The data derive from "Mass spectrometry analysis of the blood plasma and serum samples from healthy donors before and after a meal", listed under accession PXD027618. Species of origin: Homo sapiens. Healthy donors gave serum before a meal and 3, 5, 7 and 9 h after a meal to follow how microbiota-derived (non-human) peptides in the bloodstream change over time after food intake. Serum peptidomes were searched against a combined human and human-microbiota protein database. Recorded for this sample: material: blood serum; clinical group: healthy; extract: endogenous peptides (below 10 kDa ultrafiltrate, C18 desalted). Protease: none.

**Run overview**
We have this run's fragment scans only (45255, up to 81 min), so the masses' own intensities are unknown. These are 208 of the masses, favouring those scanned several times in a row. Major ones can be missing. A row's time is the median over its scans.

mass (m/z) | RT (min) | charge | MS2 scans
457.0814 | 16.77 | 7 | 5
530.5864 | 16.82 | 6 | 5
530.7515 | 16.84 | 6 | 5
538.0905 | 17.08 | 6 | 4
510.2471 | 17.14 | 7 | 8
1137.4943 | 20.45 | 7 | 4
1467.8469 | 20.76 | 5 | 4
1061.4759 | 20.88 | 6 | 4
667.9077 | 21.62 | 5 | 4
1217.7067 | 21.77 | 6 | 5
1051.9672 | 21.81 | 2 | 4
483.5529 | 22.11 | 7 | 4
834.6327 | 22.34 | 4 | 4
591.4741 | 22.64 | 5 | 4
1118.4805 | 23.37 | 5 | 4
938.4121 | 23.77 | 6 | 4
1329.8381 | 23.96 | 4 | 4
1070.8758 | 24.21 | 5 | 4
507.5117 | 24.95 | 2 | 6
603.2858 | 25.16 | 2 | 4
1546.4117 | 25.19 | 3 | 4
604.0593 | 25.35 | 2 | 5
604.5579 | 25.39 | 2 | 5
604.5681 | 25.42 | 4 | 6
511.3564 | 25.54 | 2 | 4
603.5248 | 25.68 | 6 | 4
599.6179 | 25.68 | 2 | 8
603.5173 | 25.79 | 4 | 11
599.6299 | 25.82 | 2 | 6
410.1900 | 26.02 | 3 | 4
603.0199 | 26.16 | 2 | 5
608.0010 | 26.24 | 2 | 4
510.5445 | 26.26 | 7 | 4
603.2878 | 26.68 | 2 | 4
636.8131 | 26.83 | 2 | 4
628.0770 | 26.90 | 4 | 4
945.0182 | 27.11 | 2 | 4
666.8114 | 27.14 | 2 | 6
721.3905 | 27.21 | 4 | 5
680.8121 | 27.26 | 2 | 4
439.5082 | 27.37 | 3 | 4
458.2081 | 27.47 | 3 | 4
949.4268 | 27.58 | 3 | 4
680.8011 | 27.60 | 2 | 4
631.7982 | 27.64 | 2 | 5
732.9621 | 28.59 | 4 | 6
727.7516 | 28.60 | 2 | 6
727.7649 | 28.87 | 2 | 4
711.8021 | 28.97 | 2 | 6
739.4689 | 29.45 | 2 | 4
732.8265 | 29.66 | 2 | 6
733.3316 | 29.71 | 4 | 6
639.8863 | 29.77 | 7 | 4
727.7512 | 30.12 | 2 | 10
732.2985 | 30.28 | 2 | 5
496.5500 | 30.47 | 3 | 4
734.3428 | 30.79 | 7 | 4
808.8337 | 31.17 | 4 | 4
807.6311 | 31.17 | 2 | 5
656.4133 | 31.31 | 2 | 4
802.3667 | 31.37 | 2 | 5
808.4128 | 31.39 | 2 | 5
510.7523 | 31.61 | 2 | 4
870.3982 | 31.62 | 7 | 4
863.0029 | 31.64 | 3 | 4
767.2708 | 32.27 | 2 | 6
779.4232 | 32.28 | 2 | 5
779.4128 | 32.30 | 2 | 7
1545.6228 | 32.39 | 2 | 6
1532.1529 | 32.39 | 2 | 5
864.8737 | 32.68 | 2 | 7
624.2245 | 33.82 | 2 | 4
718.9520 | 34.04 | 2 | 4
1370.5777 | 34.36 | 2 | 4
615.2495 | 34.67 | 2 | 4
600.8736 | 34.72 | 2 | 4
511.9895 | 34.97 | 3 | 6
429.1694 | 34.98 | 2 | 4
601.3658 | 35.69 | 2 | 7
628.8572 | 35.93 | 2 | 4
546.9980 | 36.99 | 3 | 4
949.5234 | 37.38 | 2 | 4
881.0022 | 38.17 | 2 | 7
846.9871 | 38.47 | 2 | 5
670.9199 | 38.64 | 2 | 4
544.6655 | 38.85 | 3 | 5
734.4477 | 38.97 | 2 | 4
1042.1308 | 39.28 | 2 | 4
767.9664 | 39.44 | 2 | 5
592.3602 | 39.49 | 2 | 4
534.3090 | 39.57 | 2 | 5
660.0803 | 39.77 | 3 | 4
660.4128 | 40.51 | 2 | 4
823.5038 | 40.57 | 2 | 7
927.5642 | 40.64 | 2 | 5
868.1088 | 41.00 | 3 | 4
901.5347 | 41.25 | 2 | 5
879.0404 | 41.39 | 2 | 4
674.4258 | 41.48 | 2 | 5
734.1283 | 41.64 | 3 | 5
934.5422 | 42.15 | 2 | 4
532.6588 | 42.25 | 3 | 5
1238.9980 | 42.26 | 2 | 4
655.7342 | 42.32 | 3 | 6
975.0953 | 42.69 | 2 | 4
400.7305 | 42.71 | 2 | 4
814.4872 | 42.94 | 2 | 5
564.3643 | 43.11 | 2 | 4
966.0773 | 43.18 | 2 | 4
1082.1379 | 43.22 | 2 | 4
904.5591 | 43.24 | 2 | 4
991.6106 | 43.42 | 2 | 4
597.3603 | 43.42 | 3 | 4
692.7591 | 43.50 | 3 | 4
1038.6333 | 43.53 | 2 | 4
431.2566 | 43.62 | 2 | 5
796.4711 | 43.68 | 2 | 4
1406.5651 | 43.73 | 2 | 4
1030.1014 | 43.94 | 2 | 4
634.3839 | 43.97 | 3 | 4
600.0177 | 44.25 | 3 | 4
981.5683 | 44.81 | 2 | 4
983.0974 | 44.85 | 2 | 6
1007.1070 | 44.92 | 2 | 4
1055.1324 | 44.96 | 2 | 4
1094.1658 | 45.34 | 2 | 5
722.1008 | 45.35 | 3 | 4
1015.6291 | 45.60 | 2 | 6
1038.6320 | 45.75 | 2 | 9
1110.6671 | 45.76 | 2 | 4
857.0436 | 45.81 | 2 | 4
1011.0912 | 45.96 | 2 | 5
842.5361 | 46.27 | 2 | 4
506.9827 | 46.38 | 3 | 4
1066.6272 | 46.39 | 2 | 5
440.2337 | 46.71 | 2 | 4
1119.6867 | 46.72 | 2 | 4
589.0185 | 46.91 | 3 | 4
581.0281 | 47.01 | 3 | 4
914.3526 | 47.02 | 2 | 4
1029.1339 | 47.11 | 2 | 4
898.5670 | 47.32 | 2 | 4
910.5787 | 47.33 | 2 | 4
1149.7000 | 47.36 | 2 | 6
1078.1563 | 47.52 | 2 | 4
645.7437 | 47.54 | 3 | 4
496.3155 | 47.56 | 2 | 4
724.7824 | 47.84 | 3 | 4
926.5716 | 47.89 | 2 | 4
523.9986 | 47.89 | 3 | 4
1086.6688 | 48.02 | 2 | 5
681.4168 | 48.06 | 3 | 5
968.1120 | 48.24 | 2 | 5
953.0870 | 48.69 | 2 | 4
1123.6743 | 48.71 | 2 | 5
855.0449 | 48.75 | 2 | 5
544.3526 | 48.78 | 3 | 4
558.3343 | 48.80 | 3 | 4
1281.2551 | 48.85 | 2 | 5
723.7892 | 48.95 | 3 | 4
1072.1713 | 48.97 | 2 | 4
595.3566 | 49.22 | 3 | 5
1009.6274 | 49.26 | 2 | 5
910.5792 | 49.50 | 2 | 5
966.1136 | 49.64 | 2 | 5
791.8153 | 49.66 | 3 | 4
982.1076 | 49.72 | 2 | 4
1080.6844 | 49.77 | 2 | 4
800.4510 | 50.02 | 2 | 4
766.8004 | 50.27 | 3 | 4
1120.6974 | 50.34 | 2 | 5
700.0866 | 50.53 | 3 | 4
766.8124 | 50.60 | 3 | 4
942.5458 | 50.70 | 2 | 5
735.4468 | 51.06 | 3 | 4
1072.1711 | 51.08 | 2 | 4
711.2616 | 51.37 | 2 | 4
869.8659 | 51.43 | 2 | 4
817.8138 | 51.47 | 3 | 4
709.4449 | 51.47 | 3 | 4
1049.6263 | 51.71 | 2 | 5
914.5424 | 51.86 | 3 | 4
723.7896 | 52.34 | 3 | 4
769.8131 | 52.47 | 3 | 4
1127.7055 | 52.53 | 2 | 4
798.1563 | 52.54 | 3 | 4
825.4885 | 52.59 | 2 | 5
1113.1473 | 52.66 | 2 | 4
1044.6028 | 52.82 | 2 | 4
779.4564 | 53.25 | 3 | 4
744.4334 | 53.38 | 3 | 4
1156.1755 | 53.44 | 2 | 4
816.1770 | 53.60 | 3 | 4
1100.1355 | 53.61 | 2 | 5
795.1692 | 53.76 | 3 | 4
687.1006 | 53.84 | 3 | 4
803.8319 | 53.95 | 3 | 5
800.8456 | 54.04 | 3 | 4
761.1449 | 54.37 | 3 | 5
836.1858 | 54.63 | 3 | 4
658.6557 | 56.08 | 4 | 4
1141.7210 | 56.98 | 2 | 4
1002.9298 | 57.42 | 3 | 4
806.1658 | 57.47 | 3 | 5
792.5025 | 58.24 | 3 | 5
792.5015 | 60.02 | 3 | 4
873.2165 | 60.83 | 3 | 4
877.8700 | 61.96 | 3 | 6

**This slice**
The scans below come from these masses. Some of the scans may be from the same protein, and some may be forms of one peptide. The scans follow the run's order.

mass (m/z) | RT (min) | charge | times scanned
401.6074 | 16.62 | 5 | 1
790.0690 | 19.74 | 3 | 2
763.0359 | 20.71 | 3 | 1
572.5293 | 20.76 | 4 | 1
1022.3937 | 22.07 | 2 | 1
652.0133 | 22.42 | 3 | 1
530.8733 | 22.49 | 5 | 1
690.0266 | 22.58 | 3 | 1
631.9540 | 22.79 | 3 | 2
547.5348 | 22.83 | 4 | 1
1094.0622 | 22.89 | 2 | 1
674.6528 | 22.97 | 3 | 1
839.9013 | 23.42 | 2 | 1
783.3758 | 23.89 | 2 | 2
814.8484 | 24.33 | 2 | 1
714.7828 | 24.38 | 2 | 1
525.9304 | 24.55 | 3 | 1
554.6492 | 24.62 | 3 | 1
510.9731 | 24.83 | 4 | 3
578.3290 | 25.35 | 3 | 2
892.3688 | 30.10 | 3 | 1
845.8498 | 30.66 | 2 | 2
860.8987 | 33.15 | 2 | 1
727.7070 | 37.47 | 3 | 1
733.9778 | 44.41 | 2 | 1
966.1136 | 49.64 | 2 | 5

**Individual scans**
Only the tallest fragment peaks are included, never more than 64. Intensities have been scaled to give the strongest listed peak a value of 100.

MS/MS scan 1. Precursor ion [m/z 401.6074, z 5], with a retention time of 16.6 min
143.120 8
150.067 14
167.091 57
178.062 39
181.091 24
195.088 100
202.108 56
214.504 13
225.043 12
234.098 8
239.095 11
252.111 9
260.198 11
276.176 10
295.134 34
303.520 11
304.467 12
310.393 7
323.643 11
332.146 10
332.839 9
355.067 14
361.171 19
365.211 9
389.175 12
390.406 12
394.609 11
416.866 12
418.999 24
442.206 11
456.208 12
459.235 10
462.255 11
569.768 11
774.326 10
Likeliest peptide: GHGHEQQHGLGHGHKFKL
Probability: 99%
Source protein: Kininogen-1 (KNG1, P01042)
Labelled peaks: b2 (195.088); a2 (167.091); b10(3+) (361.171); b8(3+) (304.467); b4 (389.175); b8(2+) (456.208); b6(2+) (323.643); y8(2+) (462.255); b11(2+) (569.768); y2 (260.198); internal HGH (332.146); b7 (774.326); internal KF (276.176); y6(2+) (365.211); b3 (252.111); b3-H2O (234.098)

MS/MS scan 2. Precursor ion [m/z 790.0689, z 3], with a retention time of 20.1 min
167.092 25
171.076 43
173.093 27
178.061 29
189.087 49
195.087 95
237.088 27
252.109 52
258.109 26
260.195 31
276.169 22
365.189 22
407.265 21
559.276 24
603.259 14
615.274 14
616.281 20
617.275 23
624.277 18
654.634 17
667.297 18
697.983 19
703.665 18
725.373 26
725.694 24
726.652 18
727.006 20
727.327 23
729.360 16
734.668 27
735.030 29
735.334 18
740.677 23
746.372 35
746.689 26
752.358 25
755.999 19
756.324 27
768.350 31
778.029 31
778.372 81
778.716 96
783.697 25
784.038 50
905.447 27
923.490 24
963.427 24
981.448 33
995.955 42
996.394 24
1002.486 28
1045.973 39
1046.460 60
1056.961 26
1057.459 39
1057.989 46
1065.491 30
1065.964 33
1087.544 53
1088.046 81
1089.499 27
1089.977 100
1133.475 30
Against scan 1, this peptide measures about 364.18 Da heavier. Recurring here: that scan's b2, b3 and y2.
Likeliest peptide: GHGLGHGHEQQHGLGHGHKFKL
Probability: 90%
Source protein: Kininogen-1 (KNG1, P01042)
Labelled peaks: b2 (195.087); y20(2+) 13C (1088.046); b20-NH3(2+) (1046.460); y20(2+) (1087.544); b3 (252.109); parent-H2O(3+) (784.038); b20-H2O(2+) (1045.973); b19(2+) (981.448); y2 (260.195); y18(2+) (1002.486); y16(2+) (905.447); y20(3+) (725.373); a2 (167.092); y8 (923.490); b6 (559.276); b4 (365.189); y3 (407.265); b7 (616.281); b8-H2O (735.334)

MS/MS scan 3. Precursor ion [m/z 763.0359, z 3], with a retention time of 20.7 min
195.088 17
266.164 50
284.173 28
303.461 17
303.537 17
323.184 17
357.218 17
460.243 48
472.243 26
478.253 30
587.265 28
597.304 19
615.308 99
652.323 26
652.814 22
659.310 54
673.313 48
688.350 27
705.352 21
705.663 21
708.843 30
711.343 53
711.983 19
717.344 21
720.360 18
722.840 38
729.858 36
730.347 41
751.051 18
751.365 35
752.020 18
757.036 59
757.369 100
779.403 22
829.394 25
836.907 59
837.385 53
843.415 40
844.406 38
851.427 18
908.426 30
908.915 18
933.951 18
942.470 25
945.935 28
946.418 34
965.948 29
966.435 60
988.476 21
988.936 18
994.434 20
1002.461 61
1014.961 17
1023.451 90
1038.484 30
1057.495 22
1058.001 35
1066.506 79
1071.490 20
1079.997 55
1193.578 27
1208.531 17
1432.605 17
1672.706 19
Likeliest peptide: KLDDDLEHQGGHVLDHGHKH
Probability: 99%
Source protein: Kininogen-1 (KNG1, P01042)
Labelled peaks: parent-NH3(3+) (757.369); y5 (615.308); y18(2+) (1023.451); b19(2+) (1066.506); b18(2+) (1002.461); b8 (966.435); parent-H2O(3+) (757.036); b15(2+) (836.907); y19(2+) (1079.997); y2-H2O (266.164); y4-H2O (460.243); b12(2+) (673.313); y6 (730.347); y7 (843.415); b13(2+) (722.840); y7 13C (844.406); y13(2+) (729.858); b19-NH3(2+) (1058.001); y4 (478.253); y16(2+) (908.426); y17(2+) (965.948); b5 (587.265); y2 (284.173); y11 (1193.578); b4 (472.243); y12-H2O(2+) (652.323); b7 (829.394); y8 (942.470); y12-NH3(2+) (652.814); b19-H2O(2+) (1057.495); b14(2+) (779.403); y19-NH3(2+) (1071.490); y11(2+) (597.304); y16(2+) 13C (908.915); b17(2+) (933.951); internal GHK (323.184); b11 (1208.531); internal GH (195.088); y18-NH3(2+) (1014.961); b3 (357.218)

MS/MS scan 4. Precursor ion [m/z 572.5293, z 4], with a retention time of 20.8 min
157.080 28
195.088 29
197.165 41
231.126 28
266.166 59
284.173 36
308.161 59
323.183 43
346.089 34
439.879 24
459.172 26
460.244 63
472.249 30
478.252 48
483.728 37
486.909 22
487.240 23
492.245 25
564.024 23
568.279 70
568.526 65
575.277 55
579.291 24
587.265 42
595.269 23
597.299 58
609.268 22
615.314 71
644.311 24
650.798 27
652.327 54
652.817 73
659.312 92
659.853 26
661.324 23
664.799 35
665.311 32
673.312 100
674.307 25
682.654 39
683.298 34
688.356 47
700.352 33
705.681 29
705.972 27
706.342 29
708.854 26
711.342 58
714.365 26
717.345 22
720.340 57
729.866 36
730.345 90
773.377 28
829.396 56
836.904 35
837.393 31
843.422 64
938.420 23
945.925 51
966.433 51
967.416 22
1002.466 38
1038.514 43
Same neutral mass as scan 3, at another charge and at about the same time. Shared peaks include that scan's b18(2+), y2, y4, y5, y6, y7, y11(2+) and y13(2+).
Likeliest peptide: KLDDDLEHQGGHVLDHGHKH
Probability: 99%
Source protein: Kininogen-1 (KNG1, P01042)
Labelled peaks: b12(2+) (673.312); y6 (730.345); y12-NH3(2+) (652.817); y5 (615.314); parent-NH3(4+) (568.279); parent-NH3(4+) 13C (568.526); y7 (843.422); y4-H2O (460.244); y5(2+) (308.161); y2-H2O (266.166); y11(2+) (597.299); b19(3+) (711.342); y19(3+) (720.340); b7 (829.396); y12-H2O(2+) (652.327); y4 (478.252); internal GHK (323.183); b5 (587.265); y18(3+) (682.654); b18(2+) (1002.466); b8(2+) (483.728); y2 (284.173); y13(2+) (729.866); b12-NH3(2+) (664.799); b15(2+) (836.904); internal DDD (346.089); b6 (700.352); b12-NH3(2+) 13C (665.311); b15(2+) 13C (837.393); b4 (472.249); internal GH (195.088); internal LDDD (459.172); y17(3+) (644.311); y12(2+) (661.324); y13(3+) 13C (487.240); y13(3+) (486.909)

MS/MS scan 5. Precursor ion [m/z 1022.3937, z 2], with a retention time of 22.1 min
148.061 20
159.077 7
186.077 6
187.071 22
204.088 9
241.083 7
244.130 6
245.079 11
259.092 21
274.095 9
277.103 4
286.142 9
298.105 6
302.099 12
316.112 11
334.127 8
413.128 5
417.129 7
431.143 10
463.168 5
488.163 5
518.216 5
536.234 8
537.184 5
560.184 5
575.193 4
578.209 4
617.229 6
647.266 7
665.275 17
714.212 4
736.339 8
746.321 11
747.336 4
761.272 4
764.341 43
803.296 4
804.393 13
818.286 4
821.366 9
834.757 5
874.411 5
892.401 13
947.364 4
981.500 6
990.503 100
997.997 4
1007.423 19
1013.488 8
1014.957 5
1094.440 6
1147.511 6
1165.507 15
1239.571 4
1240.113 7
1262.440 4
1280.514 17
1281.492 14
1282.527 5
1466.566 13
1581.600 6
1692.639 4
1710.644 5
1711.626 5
Likeliest peptide: KDYEEVGADSADGEDEGEE
Probability: 99%
Source protein: Tubulin alpha-1C chain (TUBA1C, Q9BQE3)
Labelled peaks: b6 (764.341); internal AD (187.071); y2-H2O (259.092); y1 (148.061); b9 (1007.423); b12 (1280.514); b5 (665.275); b11 (1165.507); b14 (1466.566); b8 (892.401); internal DGE (302.099); y3-H2O (316.112); b6-H2O (746.321); internal ED (245.079); internal GEDE (431.143); internal EVG (286.142); b7 (821.366); a6 (736.339); y3 (334.127); b4 (536.234); internal SA (159.077); internal DGED (417.129); b5-H2O (647.266); b11-H2O (1147.511); b10 (1094.440); b15 (1581.600); b2 (244.130); b16 13C (1711.626); b16 (1710.644); y4 (463.168); y5-H2O (560.184); internal DYEE (537.184); b8-H2O (874.411); b4-H2O (518.216); y2 (277.103); y13-H2O (1262.440); b6-NH3 (747.336); b16-H2O (1692.639); y5 (578.209)

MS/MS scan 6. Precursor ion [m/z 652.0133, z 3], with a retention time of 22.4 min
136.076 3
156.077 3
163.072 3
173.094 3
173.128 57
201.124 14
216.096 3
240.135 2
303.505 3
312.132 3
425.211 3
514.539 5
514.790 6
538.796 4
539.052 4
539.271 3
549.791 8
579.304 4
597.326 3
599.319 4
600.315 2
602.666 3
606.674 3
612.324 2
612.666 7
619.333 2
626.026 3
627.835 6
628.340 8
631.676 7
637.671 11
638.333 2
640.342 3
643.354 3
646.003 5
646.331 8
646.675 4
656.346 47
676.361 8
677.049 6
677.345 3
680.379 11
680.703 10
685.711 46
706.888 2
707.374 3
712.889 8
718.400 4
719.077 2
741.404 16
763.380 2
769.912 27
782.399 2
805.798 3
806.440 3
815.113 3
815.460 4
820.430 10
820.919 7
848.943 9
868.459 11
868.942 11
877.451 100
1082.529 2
Likeliest peptide: TVGGTGGIGGVGGTGGVGNRAPR
Probability: 99%
Source protein: Multimerin-1 (MMRN1, Q13201)
Labelled peaks: y21(2+) (877.451); a2 (173.128); y15(2+) (656.346); y18(2+) (769.912); y17(2+) (741.404); b2 (201.124); y21-NH3(2+) (868.942); y21-H2O(2+) (868.459); y19(2+) (820.430); y20(2+) (848.943); y16(2+) (712.889); y14(2+) 13C (628.340); y12(2+) (549.791); parent-NH3(3+) (646.331); y19(2+) 13C (820.919); y14(2+) (627.835); parent-H2O(3+) (646.003); y13(2+) (599.319); parent-NH3(3+) 13C (646.675); internal GGT (216.096); y14-NH3(2+) (619.333); b3-H2O (240.135)

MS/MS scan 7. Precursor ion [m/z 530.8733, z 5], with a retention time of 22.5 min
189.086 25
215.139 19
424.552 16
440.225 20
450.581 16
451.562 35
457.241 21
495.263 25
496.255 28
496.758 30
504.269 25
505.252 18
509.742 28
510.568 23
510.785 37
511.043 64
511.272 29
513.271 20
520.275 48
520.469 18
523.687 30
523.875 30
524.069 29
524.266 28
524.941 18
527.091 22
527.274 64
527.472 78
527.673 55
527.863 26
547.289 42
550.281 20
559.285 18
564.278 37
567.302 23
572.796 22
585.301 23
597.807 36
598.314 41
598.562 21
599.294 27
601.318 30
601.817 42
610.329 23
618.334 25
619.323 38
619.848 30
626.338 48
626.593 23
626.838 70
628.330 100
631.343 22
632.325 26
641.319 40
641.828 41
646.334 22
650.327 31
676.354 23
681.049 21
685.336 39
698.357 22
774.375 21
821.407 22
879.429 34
Likeliest peptide: SESVRRPWEKNSTTLPRMKSSSS
Probability: 90%
Source protein: Vasodilator-stimulated phosphoprotein (VASP, P50552)
Labelled peaks: b10(2+) (628.330); parent-NH3(5+) (527.472); parent-H2O(5+) (527.274); parent-NH3(5+) 13C (527.673); y10(2+) (547.289); y11(2+) 13C (598.314); y12(2+) 13C (641.828); y12(2+) (641.319); b11(2+) (685.336); b10-H2O(2+) (619.323); b9(2+) (564.278); y11(2+) (597.807); y8 (879.429); y9(2+) (496.758); y12-H2O(2+) (632.325); a2 (189.086); b11-H2O(2+) (676.354); b14-NH3(2+) (821.407); y13(2+) (698.357); b11(3+) (457.241); y8(2+) (440.225); b5 (559.285)

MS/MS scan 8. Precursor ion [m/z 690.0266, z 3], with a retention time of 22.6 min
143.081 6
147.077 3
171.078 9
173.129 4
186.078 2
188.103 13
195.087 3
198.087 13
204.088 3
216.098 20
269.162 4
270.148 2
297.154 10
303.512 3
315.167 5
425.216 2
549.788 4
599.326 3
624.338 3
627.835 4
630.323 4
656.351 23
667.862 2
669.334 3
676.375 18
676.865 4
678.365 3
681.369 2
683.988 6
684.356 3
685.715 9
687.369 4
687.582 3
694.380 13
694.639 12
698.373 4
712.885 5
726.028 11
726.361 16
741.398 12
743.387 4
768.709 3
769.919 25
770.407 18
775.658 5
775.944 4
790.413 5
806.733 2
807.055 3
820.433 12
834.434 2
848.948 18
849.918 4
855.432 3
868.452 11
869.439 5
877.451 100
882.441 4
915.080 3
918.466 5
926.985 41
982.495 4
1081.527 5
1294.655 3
Against scan 6, the neutral mass is about 114.04 Da heavier. Shared peaks include scan 6's y14(2+), y15(2+), y16(2+), y17(2+), y18(2+), y19(2+), y20(2+) and y21(2+). Moved by the same mass: that scan's b2 to 315.167 (b3 here).
Likeliest peptide: NTVGGTGGIGGVGGTGGVGNRAPR
Probability: 90%
Source protein: Multimerin-1 (MMRN1, Q13201)
Labelled peaks: y21(2+) (877.451); y22(2+) (926.985); y18(2+) (769.919); y15(2+) (656.351); b2 (216.098); y20(2+) (848.948); y18(2+) 13C (770.407); b2-H2O (198.087); a2 (188.103); y17(2+) (741.398); y19(2+) (820.433); y21-H2O(2+) (868.452); b3-H2O (297.154); b3 (315.167); y16(2+) (712.885); y12-NH3 (1081.527); y22-NH3(2+) (918.466); y14(2+) (627.835); y12(2+) (549.788); y15-NH3 (1294.655); y13(2+) (599.326); parent-NH3(3+) (684.356)

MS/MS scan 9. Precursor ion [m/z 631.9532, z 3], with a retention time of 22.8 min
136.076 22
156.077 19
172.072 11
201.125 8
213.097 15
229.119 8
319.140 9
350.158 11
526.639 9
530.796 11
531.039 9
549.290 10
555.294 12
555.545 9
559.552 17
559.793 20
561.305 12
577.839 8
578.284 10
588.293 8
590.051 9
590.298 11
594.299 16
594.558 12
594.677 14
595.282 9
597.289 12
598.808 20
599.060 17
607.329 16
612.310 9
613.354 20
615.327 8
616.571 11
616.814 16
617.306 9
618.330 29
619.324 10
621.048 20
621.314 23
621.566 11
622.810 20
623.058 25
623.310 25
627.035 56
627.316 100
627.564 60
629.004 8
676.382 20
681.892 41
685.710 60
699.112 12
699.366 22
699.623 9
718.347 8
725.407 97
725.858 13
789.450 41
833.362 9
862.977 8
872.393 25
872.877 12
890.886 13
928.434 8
Likeliest peptide: LDDDLEHQGGHVLDHGH
Probability: 90%
Source protein: Kininogen-1 (KNG1, P01042)
Labelled peaks: y1 (156.077); y2 (213.097); y16(2+) (890.886); y11(2+) (597.289); y3 (350.158); y5 (578.284); y15(2+) (833.362); y9 (928.434); b2 (229.119); y13(2+) (718.347); a2 (201.125)

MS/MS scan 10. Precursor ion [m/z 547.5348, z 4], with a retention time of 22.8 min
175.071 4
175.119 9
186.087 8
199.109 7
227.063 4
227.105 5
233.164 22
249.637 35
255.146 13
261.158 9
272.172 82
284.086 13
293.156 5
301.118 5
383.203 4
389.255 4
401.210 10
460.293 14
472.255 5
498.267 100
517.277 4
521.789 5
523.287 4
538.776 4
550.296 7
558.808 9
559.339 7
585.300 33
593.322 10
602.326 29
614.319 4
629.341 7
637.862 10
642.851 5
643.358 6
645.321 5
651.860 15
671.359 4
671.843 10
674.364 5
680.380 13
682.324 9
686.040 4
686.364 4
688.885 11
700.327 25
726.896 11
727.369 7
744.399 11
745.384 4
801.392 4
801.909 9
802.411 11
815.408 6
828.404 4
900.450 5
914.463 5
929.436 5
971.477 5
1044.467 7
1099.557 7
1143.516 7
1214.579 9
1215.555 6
Likeliest peptide: FLKAVDTNRASVGQDSPEPR
Probability: 99%
Source protein: Plexin domain-containing protein 2 (PLXDC2, Q6UX71)
Labelled peaks: y4 (498.267); y2 (272.172); y4(2+) (249.637); y5 (585.300); b11(2+) (602.326); y6 (700.327); a2 (233.164); b12(2+) (651.860); b4 (460.293); b13(2+) (680.380); y2-NH3 (255.146); b14(2+) (744.399); b15(2+) 13C (802.411); y3 (401.210); b11-H2O(2+) (593.322); b13-NH3(2+) (671.843); b15(2+) (801.909); b2 (261.158); b10(2+) (558.808); y1 (175.119); y6-H2O (682.324); internal GQ (186.087); internal PE-CO (199.109); b10-NH3(2+) (550.296); b12-NH3(2+) (643.358); b12-H2O(2+) (642.851); y5(2+) (293.156); internal PE (227.105); internal GQD (301.118); b13-H2O(2+) (671.359); y7 (828.404); b9(2+) (523.287); y3-H2O (383.203); b3 (389.255)

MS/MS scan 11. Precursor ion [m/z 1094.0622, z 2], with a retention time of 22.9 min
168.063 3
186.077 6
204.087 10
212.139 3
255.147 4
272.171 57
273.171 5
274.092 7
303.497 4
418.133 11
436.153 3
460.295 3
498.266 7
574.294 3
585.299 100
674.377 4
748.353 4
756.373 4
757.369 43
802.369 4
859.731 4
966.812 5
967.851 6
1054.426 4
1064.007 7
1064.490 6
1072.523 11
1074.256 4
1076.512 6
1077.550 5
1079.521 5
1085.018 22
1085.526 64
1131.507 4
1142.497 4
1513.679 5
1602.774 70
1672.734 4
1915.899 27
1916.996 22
The same neutral mass as scan 10, in a different charge state and at about the same time. Shared peaks include that scan's b4, y2, y4 and y5.
Likeliest peptide: FLKAVDTNRASVGQDSPEPR
Probability: 90%
Source protein: Plexin domain-containing protein 2 (PLXDC2, Q6UX71)
Labelled peaks: y5 (585.299); b15 (1602.774); parent-NH3(2+) (1085.526); y2 (272.171); y14(2+) (757.369); b18 (1915.899); parent-H2O(2+) (1085.018); y4 (498.266); y2 13C (273.171); y14 (1513.679); y2-NH3 (255.147); b6 (674.377); y14-H2O(2+) (748.353); b4 (460.295)

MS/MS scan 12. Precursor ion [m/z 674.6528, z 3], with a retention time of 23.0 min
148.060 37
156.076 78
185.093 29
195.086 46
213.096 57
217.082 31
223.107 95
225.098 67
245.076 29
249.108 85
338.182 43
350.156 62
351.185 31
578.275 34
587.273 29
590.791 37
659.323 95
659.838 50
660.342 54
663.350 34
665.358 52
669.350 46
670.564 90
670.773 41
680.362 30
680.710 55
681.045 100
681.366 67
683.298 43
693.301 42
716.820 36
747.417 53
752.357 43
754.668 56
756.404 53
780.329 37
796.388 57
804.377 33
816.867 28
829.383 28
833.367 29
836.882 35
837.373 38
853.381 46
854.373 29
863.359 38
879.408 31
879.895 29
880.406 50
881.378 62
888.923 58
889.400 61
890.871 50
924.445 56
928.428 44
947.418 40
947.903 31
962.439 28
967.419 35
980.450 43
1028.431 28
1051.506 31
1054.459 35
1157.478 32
Against scan 9, this peptide measures about 128.10 Da heavier. Recurring here: that scan's y1, y2, y3, y5, y9, y15(2+) and y16(2+).
Likeliest peptide: KLDDDLEHQGGHVLDHGH
Probability: 99%
Source protein: Kininogen-1 (KNG1, P01042)
Labelled peaks: y6-H2O (659.323); y1 (156.076); y3 (350.156); y7-H2O (796.388); y2 (213.096); y16(2+) (890.871); y2-H2O (195.086); y8-H2O (853.381); y9 (928.428); b6-NH3 (683.298); y17(2+) (947.418); b15(2+) 13C (837.373); b15(2+) (836.882); y5 (578.275); y15(2+) (833.367); b5 (587.273); y8-H2O 13C (854.373); b7 (829.383)

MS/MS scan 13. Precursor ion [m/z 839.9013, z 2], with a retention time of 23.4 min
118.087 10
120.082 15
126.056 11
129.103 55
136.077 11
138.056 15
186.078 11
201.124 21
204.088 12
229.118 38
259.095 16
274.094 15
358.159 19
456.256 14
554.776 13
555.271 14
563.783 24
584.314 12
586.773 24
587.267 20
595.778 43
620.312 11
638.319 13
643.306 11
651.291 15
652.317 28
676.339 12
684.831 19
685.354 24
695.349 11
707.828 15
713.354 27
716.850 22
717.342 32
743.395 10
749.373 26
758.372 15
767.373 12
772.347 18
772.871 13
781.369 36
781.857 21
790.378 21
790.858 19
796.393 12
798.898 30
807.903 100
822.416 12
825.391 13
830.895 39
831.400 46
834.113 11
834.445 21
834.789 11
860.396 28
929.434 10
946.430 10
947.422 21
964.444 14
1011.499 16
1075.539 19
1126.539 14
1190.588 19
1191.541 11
Likeliest peptide: EGLRQEM[Oxidation]SKDLEEV
Probability: 99%
Source protein: Apolipoprotein A-I (APOA1, P02647)
Labelled peaks: parent-CH4SO(2+) (807.903); parent-NH3(2+) (831.400); b10(2+) (595.778); parent-H2O(2+) (830.895); y2-H2O (229.118); b13(2+) (781.369); b12(2+) 13C (717.342); b7 (860.396); b11(2+) (652.317); b6 (713.354); b10-H2O(2+) (586.773); b12(2+) (716.850); b8 (947.422); b10-NH3(2+) (587.267); b10 (1190.588); b9 (1075.539); y3-H2O (358.159); b13-H2O(2+) (772.347); internal EE (259.095); b12-H2O(2+) (707.828); b10-CH4SO (1126.539); b4 (456.256); b13-NH3(2+) (772.871); b5 (584.314); b7-CH4SO (796.393); b11-H2O(2+) (643.306); b6-H2O (695.349); b8-H2O (929.434); y1 (118.087)

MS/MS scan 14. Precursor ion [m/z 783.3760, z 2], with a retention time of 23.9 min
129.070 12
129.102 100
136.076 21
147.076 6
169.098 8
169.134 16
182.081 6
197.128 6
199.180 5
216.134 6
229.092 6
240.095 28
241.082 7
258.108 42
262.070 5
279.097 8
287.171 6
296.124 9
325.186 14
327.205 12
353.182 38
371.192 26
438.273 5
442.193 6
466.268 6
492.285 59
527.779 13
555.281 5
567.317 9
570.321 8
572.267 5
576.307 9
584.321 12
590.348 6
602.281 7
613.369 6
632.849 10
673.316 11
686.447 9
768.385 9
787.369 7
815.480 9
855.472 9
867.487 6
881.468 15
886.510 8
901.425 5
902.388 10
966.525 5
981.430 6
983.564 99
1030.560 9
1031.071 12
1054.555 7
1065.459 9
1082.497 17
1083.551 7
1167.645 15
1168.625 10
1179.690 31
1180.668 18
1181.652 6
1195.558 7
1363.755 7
Likeliest peptide: EQLITGKEDAANNY
Probability: 90%
Source protein: Tubulin alpha-1A chain (TUBA1A, Q71U36) (or a close relative)
Labelled peaks: b2 (258.108); b3-H2O (353.182); b2-H2O (240.095); b3 (371.192); Y immonium (136.076); b8-H2O (881.468); y2 (296.124); b5-H2O (567.317); y2-NH3 (279.097); b2-NH3 (241.082); y11 (1195.558); b4-H2O (466.268); y9 (981.430); y1 (182.081)
Looks chimeric with: SAKPTKPAASDLPVPAEGVRNIK, 3+, precursor 782.78. Ions: b3 (287.171); b6 (613.369); y7 (815.480); y8 (886.510); y9 (983.564); b11 (1054.555); b12 (1167.645); y11 (1179.690); b14 (1363.755)

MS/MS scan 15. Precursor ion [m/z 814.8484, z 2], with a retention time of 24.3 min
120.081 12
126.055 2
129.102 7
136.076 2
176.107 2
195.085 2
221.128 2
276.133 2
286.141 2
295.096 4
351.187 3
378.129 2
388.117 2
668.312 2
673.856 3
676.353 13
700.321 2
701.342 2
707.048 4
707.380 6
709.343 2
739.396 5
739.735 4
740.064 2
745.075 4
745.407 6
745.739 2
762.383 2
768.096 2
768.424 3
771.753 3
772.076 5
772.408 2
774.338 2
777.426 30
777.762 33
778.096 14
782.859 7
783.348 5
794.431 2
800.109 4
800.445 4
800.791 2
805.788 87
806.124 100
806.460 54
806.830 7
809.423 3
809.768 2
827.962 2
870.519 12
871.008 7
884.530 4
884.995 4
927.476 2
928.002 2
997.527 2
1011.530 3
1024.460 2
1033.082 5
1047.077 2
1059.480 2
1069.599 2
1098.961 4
Likeliest peptide: DDFQKKWQEEM[Oxidation]E
Probability: 90%
Source protein: Apolipoprotein A-I (APOA1, P02647)
Labelled peaks: F immonium (120.081); parent-CH4SO(2+) (782.859); parent-CH4SO(2+) 13C (783.348); y2 (295.096); b6 (762.383); b8-NH3 (1059.480); b3 (378.129)

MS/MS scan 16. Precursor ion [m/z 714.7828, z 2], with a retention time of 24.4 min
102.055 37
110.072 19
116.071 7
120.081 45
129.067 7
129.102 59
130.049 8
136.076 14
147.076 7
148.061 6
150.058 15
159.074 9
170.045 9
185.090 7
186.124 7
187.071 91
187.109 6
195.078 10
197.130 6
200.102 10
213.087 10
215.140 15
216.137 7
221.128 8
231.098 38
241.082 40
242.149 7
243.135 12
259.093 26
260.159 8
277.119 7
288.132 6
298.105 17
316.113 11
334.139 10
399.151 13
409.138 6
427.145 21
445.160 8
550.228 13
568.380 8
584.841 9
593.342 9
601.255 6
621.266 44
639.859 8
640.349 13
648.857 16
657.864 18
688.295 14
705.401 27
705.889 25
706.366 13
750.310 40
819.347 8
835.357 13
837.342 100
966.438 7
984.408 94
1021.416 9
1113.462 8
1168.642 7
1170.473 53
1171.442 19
Likeliest peptide: EEGEFSEAREDM
Probability: 99%
Source protein: Tubulin alpha-1A chain (TUBA1A, Q71U36) (or a close relative)
Labelled peaks: y7 (837.342); y8 (984.408); internal EG (187.071); y10 (1170.473); F immonium (120.081); y5 (621.266); b2-H2O (241.082); y6 (750.310); a2 (231.098); a1 (102.055); b2 (259.093); b4-H2O (427.145); b3-H2O (298.105); y1 (150.058); y4 (550.228); b3 (316.113); internal GEF (334.139); internal EG-CO (159.074); b4 (445.160); y9 (1113.462); internal EF (277.119)

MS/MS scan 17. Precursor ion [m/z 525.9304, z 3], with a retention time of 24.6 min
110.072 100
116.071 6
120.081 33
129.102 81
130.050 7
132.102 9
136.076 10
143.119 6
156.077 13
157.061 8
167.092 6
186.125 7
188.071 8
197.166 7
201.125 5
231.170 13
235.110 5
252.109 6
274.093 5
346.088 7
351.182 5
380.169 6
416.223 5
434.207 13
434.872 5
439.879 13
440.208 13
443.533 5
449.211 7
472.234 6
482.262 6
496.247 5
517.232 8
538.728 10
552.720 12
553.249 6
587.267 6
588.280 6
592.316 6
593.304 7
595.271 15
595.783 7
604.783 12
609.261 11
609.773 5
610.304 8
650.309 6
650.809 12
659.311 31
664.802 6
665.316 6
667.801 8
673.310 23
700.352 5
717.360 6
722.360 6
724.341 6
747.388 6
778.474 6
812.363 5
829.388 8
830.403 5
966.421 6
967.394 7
Relative to scan 12, this peptide measures about 446.17 Da lighter. The peaks in common include scan 12's b5 and b7. Shifted by that mass, divided by the ion's charge: that scan's y5 to 132.102 (y1 here), y9 to 482.262 (y5 here), y16(2+) to 667.801 (y12(2+) here), y17(2+) to 724.341 (y13(2+) here).
Likeliest peptide: KLDDDLEHQGGHVL
Probability: 99%
Source protein: Kininogen-1 (KNG1, P01042)
Labelled peaks: H immonium (110.072); b12(2+) (673.310); y2 (231.170); b11(2+) (604.783); y1 (132.102); y12(2+) (667.801); y11(2+) (610.304); b7 (829.388); internal DDD (346.088); y6-NH3 (593.304); b11-H2O(2+) (595.783); internal GGH (252.109); y5 (482.262); b12-NH3(2+) (664.802); internal HQGG (380.169); b5 (587.267); y7 (747.388); b4 (472.234); y13(2+) (724.341); internal GGHV (351.182); b6 (700.352); b7-NH3 (812.363); b7 13C (830.403)

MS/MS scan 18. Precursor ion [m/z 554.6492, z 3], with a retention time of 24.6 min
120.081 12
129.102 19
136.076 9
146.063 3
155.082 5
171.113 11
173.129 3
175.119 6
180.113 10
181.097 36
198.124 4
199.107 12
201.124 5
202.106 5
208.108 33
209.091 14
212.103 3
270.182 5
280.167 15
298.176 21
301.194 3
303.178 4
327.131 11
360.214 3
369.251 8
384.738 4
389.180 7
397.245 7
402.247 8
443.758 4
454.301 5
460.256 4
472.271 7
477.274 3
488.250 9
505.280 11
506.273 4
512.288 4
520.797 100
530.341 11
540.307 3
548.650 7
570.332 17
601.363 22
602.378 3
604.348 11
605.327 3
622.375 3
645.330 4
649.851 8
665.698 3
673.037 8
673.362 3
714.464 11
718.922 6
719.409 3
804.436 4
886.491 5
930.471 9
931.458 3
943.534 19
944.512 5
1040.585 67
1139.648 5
Likeliest peptide: QPPTVVPGGDLAKVQR
Probability: 99%
Source protein: Tubulin alpha-1A chain (TUBA1A, Q71U36) (or a close relative)
Labelled peaks: y10(2+) (520.797); y10 (1040.585); internal PT-H2O (181.097); b2-H2O (208.108); internal PTV (298.176); y9 (943.534); y11(2+) (570.332); internal PTV-H2O (280.167); b2-NH3 (209.091); internal PT (199.107); internal PGGD (327.131); b5-H2O (505.280); y6 (714.464); y4 (530.341); b6-H2O (604.348); internal PT-CO (171.113); b10-H2O (930.471); y3 (402.247); internal PTVV (397.245); parent-H2O(3+) (548.650); y9(2+) (472.271); y1 (175.119); y14(2+) (718.922); y11 (1139.648); internal PG (155.082); internal TV (201.124); a2 (198.124); y8(2+) (443.758); y2 (303.178); y10-NH3(2+) (512.288); b7 (719.409); b10-NH3 (931.458); b6-NH3 (605.327); internal PGG (212.103); internal TV-CO (173.129); y5(2+) (301.194)

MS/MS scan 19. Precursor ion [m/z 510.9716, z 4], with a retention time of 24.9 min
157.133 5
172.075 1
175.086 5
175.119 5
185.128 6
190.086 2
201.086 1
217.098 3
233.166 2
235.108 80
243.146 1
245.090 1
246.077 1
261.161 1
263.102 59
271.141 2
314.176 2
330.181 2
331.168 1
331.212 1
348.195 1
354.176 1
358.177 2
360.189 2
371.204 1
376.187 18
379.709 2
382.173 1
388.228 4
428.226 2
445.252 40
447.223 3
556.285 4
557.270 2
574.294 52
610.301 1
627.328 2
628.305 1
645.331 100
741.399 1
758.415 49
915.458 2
Likeliest peptide: unidentified

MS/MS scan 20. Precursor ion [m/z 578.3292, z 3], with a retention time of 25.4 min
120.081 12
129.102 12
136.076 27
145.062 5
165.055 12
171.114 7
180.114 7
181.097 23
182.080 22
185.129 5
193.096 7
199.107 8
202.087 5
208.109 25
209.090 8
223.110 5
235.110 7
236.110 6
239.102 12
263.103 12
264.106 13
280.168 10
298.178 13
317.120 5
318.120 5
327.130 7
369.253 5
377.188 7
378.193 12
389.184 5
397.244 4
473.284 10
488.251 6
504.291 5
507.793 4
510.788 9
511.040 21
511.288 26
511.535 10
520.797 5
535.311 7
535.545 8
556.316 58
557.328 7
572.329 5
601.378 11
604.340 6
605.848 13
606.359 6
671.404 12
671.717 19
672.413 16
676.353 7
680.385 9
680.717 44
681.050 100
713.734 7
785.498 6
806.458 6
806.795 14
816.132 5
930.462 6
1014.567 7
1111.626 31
Compared with scan 18, the neutral mass is about 71.04 Da heavier. Moved by the same mass, divided by the ion's charge: that scan's y3 to 473.284 (y4 here), y4 to 601.378 (y5 here), y6 to 785.498 (y7 here), y9 to 1014.567 (y10 here), y9(2+) to 507.793 (y10(2+) here).
Likeliest peptide: QPPTVVPGGDLAKVQRA
Probability: 99%
Source protein: Tubulin alpha-1A chain (TUBA1A, Q71U36) (or a close relative)
Labelled peaks: y11(2+) (556.316); y11 (1111.626); b2-H2O (208.109); y6 (672.413); internal PTV (298.178); y12(2+) (605.848); y5 (601.378); internal PTV-H2O (280.168); y4 (473.284); b14(2+) (680.385); b2-NH3 (209.090); internal PGGD (327.130); y10 (1014.567); y12(2+) 13C (606.359); b10-H2O (930.462); y7 (785.498); b6-H2O (604.340); parent-H2O(3+) (572.329); internal PTVV (397.244); y10(2+) (507.793)

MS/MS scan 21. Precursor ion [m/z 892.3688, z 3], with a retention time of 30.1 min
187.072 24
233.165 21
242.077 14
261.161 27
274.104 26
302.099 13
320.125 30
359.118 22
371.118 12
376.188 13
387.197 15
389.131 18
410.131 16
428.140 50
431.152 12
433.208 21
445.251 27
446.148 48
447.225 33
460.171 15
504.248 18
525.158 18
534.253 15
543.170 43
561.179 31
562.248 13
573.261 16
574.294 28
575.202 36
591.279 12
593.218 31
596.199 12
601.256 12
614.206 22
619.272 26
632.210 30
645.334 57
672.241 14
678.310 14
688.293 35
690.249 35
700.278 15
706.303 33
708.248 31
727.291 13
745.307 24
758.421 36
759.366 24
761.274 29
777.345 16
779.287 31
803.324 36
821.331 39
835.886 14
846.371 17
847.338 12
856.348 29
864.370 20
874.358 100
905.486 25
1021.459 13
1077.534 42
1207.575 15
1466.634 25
Likeliest peptide: unassigned

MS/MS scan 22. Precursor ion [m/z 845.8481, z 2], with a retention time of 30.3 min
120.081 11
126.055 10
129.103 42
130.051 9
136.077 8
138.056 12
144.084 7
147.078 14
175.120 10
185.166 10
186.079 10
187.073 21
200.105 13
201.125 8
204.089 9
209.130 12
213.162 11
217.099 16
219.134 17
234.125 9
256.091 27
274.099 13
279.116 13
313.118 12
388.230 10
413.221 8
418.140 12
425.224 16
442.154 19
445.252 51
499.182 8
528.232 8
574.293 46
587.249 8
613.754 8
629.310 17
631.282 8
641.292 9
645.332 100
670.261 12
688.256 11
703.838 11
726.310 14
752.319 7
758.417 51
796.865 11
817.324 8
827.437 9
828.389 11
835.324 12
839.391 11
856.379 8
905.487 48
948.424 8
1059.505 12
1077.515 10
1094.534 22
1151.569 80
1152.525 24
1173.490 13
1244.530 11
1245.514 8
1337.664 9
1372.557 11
Likeliest peptide: unidentified

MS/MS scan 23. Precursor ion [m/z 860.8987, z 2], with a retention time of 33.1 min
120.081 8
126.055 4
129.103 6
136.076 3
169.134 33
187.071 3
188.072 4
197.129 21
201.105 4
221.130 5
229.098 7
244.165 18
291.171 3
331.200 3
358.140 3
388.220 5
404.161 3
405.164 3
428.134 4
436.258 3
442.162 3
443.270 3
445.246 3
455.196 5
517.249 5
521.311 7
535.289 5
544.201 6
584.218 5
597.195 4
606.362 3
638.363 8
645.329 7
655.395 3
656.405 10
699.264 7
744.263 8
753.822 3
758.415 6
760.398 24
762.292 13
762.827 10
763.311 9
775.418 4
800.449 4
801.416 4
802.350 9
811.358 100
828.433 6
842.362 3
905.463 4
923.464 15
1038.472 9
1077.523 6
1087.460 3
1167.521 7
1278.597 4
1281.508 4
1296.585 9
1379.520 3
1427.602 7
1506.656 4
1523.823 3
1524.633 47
Likeliest peptide: VPPMEEDYPQFGSPK
Probability: 99%
Source protein: Alpha-2-antiplasmin (SERPINF2, P08697)
Labelled peaks: y14(2+) (811.358); y13 (1524.633); a2 (169.134); y7 (760.398); b2 (197.129); y2 (244.165); y8 (923.464); y13(2+) (762.827); y11 (1296.585); y14-H2O(2+) (802.350); y9 (1038.472); F immonium (120.081); internal PM (229.098); y6-H2O (645.329); y12 (1427.602); internal PPMEED (699.264); y10 (1167.521); y1-H2O (129.103); y5 (535.289); internal PPME (455.196); y4 (388.220); y8-H2O (905.463); y13-H2O (1506.656); internal PM-CO (201.105); y11-H2O (1278.597); Y immonium (136.076); internal PME (358.140); y13-H2O(2+) (753.822); y3 (331.200)

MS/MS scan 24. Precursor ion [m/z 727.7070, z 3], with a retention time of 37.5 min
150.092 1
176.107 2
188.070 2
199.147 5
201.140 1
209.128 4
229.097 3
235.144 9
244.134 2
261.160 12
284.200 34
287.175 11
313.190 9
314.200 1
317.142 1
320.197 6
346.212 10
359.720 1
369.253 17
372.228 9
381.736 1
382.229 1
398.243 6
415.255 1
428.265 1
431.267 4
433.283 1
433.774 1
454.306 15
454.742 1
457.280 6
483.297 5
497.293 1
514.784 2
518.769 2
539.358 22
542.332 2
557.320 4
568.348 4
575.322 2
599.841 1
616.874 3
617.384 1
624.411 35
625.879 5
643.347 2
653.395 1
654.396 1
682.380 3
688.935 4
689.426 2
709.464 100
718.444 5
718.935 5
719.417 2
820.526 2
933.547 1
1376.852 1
Likeliest peptide: RQLFHPEQLITGKEDAANN
Probability: 75%
Not ruled out: RQIFHPEQLITGKEDAANN - 10%
These differ only by I and L, which have the same mass.
Source protein: Tubulin alpha-1A chain (TUBA1A, Q71U36) (or a close relative)
Labelled peaks, assuming the first: b3 (398.243); y2-H2O (229.097); b5 (682.380); b9(2+) (575.322); b8(2+) (518.769); b7(2+) (454.742)

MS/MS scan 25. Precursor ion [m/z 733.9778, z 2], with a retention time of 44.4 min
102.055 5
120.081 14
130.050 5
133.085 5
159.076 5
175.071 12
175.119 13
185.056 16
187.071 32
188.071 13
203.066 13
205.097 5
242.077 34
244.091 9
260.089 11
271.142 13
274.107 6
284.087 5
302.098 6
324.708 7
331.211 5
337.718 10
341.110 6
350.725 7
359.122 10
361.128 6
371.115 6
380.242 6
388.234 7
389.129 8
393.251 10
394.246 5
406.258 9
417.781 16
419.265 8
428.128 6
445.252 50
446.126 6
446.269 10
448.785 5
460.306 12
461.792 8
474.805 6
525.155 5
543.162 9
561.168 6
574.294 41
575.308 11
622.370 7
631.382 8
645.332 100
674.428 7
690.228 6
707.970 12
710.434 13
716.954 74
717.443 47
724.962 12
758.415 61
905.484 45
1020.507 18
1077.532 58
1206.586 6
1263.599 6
Likeliest peptide: unknown
Seems to contain ions of: DSGEGDFLAEGGGVR, 2+, precursor 733.33. Ions: y1 (175.119); b2 (203.066); b3 (260.089); y3 (331.211); y4 (388.234); b4 (389.129); y5 (445.252); y6 (574.294); y7 (645.332); y8 (758.415); y9 (905.484); y10 (1020.507); y11 (1077.532); y12 (1206.586); y13 (1263.599)

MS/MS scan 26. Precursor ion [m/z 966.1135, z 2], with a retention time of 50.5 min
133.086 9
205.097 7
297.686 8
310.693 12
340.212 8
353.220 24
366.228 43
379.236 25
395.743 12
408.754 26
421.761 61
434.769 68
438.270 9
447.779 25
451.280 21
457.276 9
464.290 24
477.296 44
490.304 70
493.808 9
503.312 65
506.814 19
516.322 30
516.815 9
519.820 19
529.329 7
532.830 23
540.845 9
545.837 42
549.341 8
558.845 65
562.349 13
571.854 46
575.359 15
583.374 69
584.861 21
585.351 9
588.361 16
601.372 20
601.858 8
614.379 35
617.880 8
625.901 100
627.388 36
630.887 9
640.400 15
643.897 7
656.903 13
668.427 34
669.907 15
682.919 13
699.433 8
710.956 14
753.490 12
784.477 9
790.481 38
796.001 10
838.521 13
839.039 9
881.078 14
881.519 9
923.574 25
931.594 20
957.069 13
Likeliest peptide: unknown

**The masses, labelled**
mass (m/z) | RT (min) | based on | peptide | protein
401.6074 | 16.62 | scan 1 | GHGHEQQHGLGHGHKFKL | KNG1
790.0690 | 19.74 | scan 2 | GHGLGHGHEQQHGLGHGHKFKL | KNG1
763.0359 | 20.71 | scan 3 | KLDDDLEHQGGHVLDHGHKH | KNG1
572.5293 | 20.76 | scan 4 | KLDDDLEHQGGHVLDHGHKH | KNG1
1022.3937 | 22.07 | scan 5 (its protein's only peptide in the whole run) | KDYEEVGADSADGEDEGEE | TUBA1C (rests on one peptide)
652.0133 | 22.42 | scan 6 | TVGGTGGIGGVGGTGGVGNRAPR | MMRN1
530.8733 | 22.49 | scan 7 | SESVRRPWEKNSTTLPRMKSSSS | VASP
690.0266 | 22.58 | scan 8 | NTVGGTGGIGGVGGTGGVGNRAPR | MMRN1
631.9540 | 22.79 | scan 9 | LDDDLEHQGGHVLDHGH | KNG1
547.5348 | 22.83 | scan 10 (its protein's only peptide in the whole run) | FLKAVDTNRASVGQDSPEPR | PLXDC2 (rests on one peptide)
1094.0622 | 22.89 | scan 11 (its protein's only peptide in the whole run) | FLKAVDTNRASVGQDSPEPR | PLXDC2 (rests on one peptide)
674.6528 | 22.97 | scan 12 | KLDDDLEHQGGHVLDHGH | KNG1
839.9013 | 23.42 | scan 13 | EGLRQEM[Oxidation]SKDLEEV | APOA1
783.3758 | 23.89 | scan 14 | EQLITGKEDAANNY | TUBA1A (or a close relative)
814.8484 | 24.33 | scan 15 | DDFQKKWQEEM[Oxidation]E | APOA1
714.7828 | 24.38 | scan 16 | EEGEFSEAREDM | TUBA1A (or a close relative)
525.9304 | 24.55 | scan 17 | KLDDDLEHQGGHVL | KNG1
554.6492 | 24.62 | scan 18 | QPPTVVPGGDLAKVQR | TUBA1A (or a close relative)
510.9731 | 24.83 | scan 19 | unknown | -
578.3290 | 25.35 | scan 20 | QPPTVVPGGDLAKVQRA | TUBA1A (or a close relative)
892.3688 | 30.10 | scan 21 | unknown | -
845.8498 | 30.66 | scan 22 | unknown | -
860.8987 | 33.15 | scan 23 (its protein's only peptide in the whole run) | VPPMEEDYPQFGSPK | SERPINF2 (rests on one peptide)
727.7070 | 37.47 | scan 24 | RQLFHPEQLITGKEDAANN (I or L uncertain) | TUBA1A (or a close relative)
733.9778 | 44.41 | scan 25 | unknown | -
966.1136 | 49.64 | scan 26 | unknown | -

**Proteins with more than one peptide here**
- Scans 1, 2, 3, 4, 9, 12 and 17: 6 peptides of Kininogen-1 (KNG1, P01042). These scans cover residues 458-497 of its 644 residues.
- Scans 6 and 8: 2 peptides of Multimerin-1 (MMRN1, Q13201). These scans cover residues 157-180 of its 1228 residues.
- Scans 13 and 15: 2 peptides of Apolipoprotein A-I (APOA1, P02647). These scans cover residues 104-117 and 126-137 of its 267 residues.
- Scans 14, 16, 18, 20 and 24: 5 peptides of Tubulin alpha-1A chain (TUBA1A, Q71U36). These scans cover residues 84-103, 358-374 and 414-425 of its 451 residues. Each could also come from a close relative.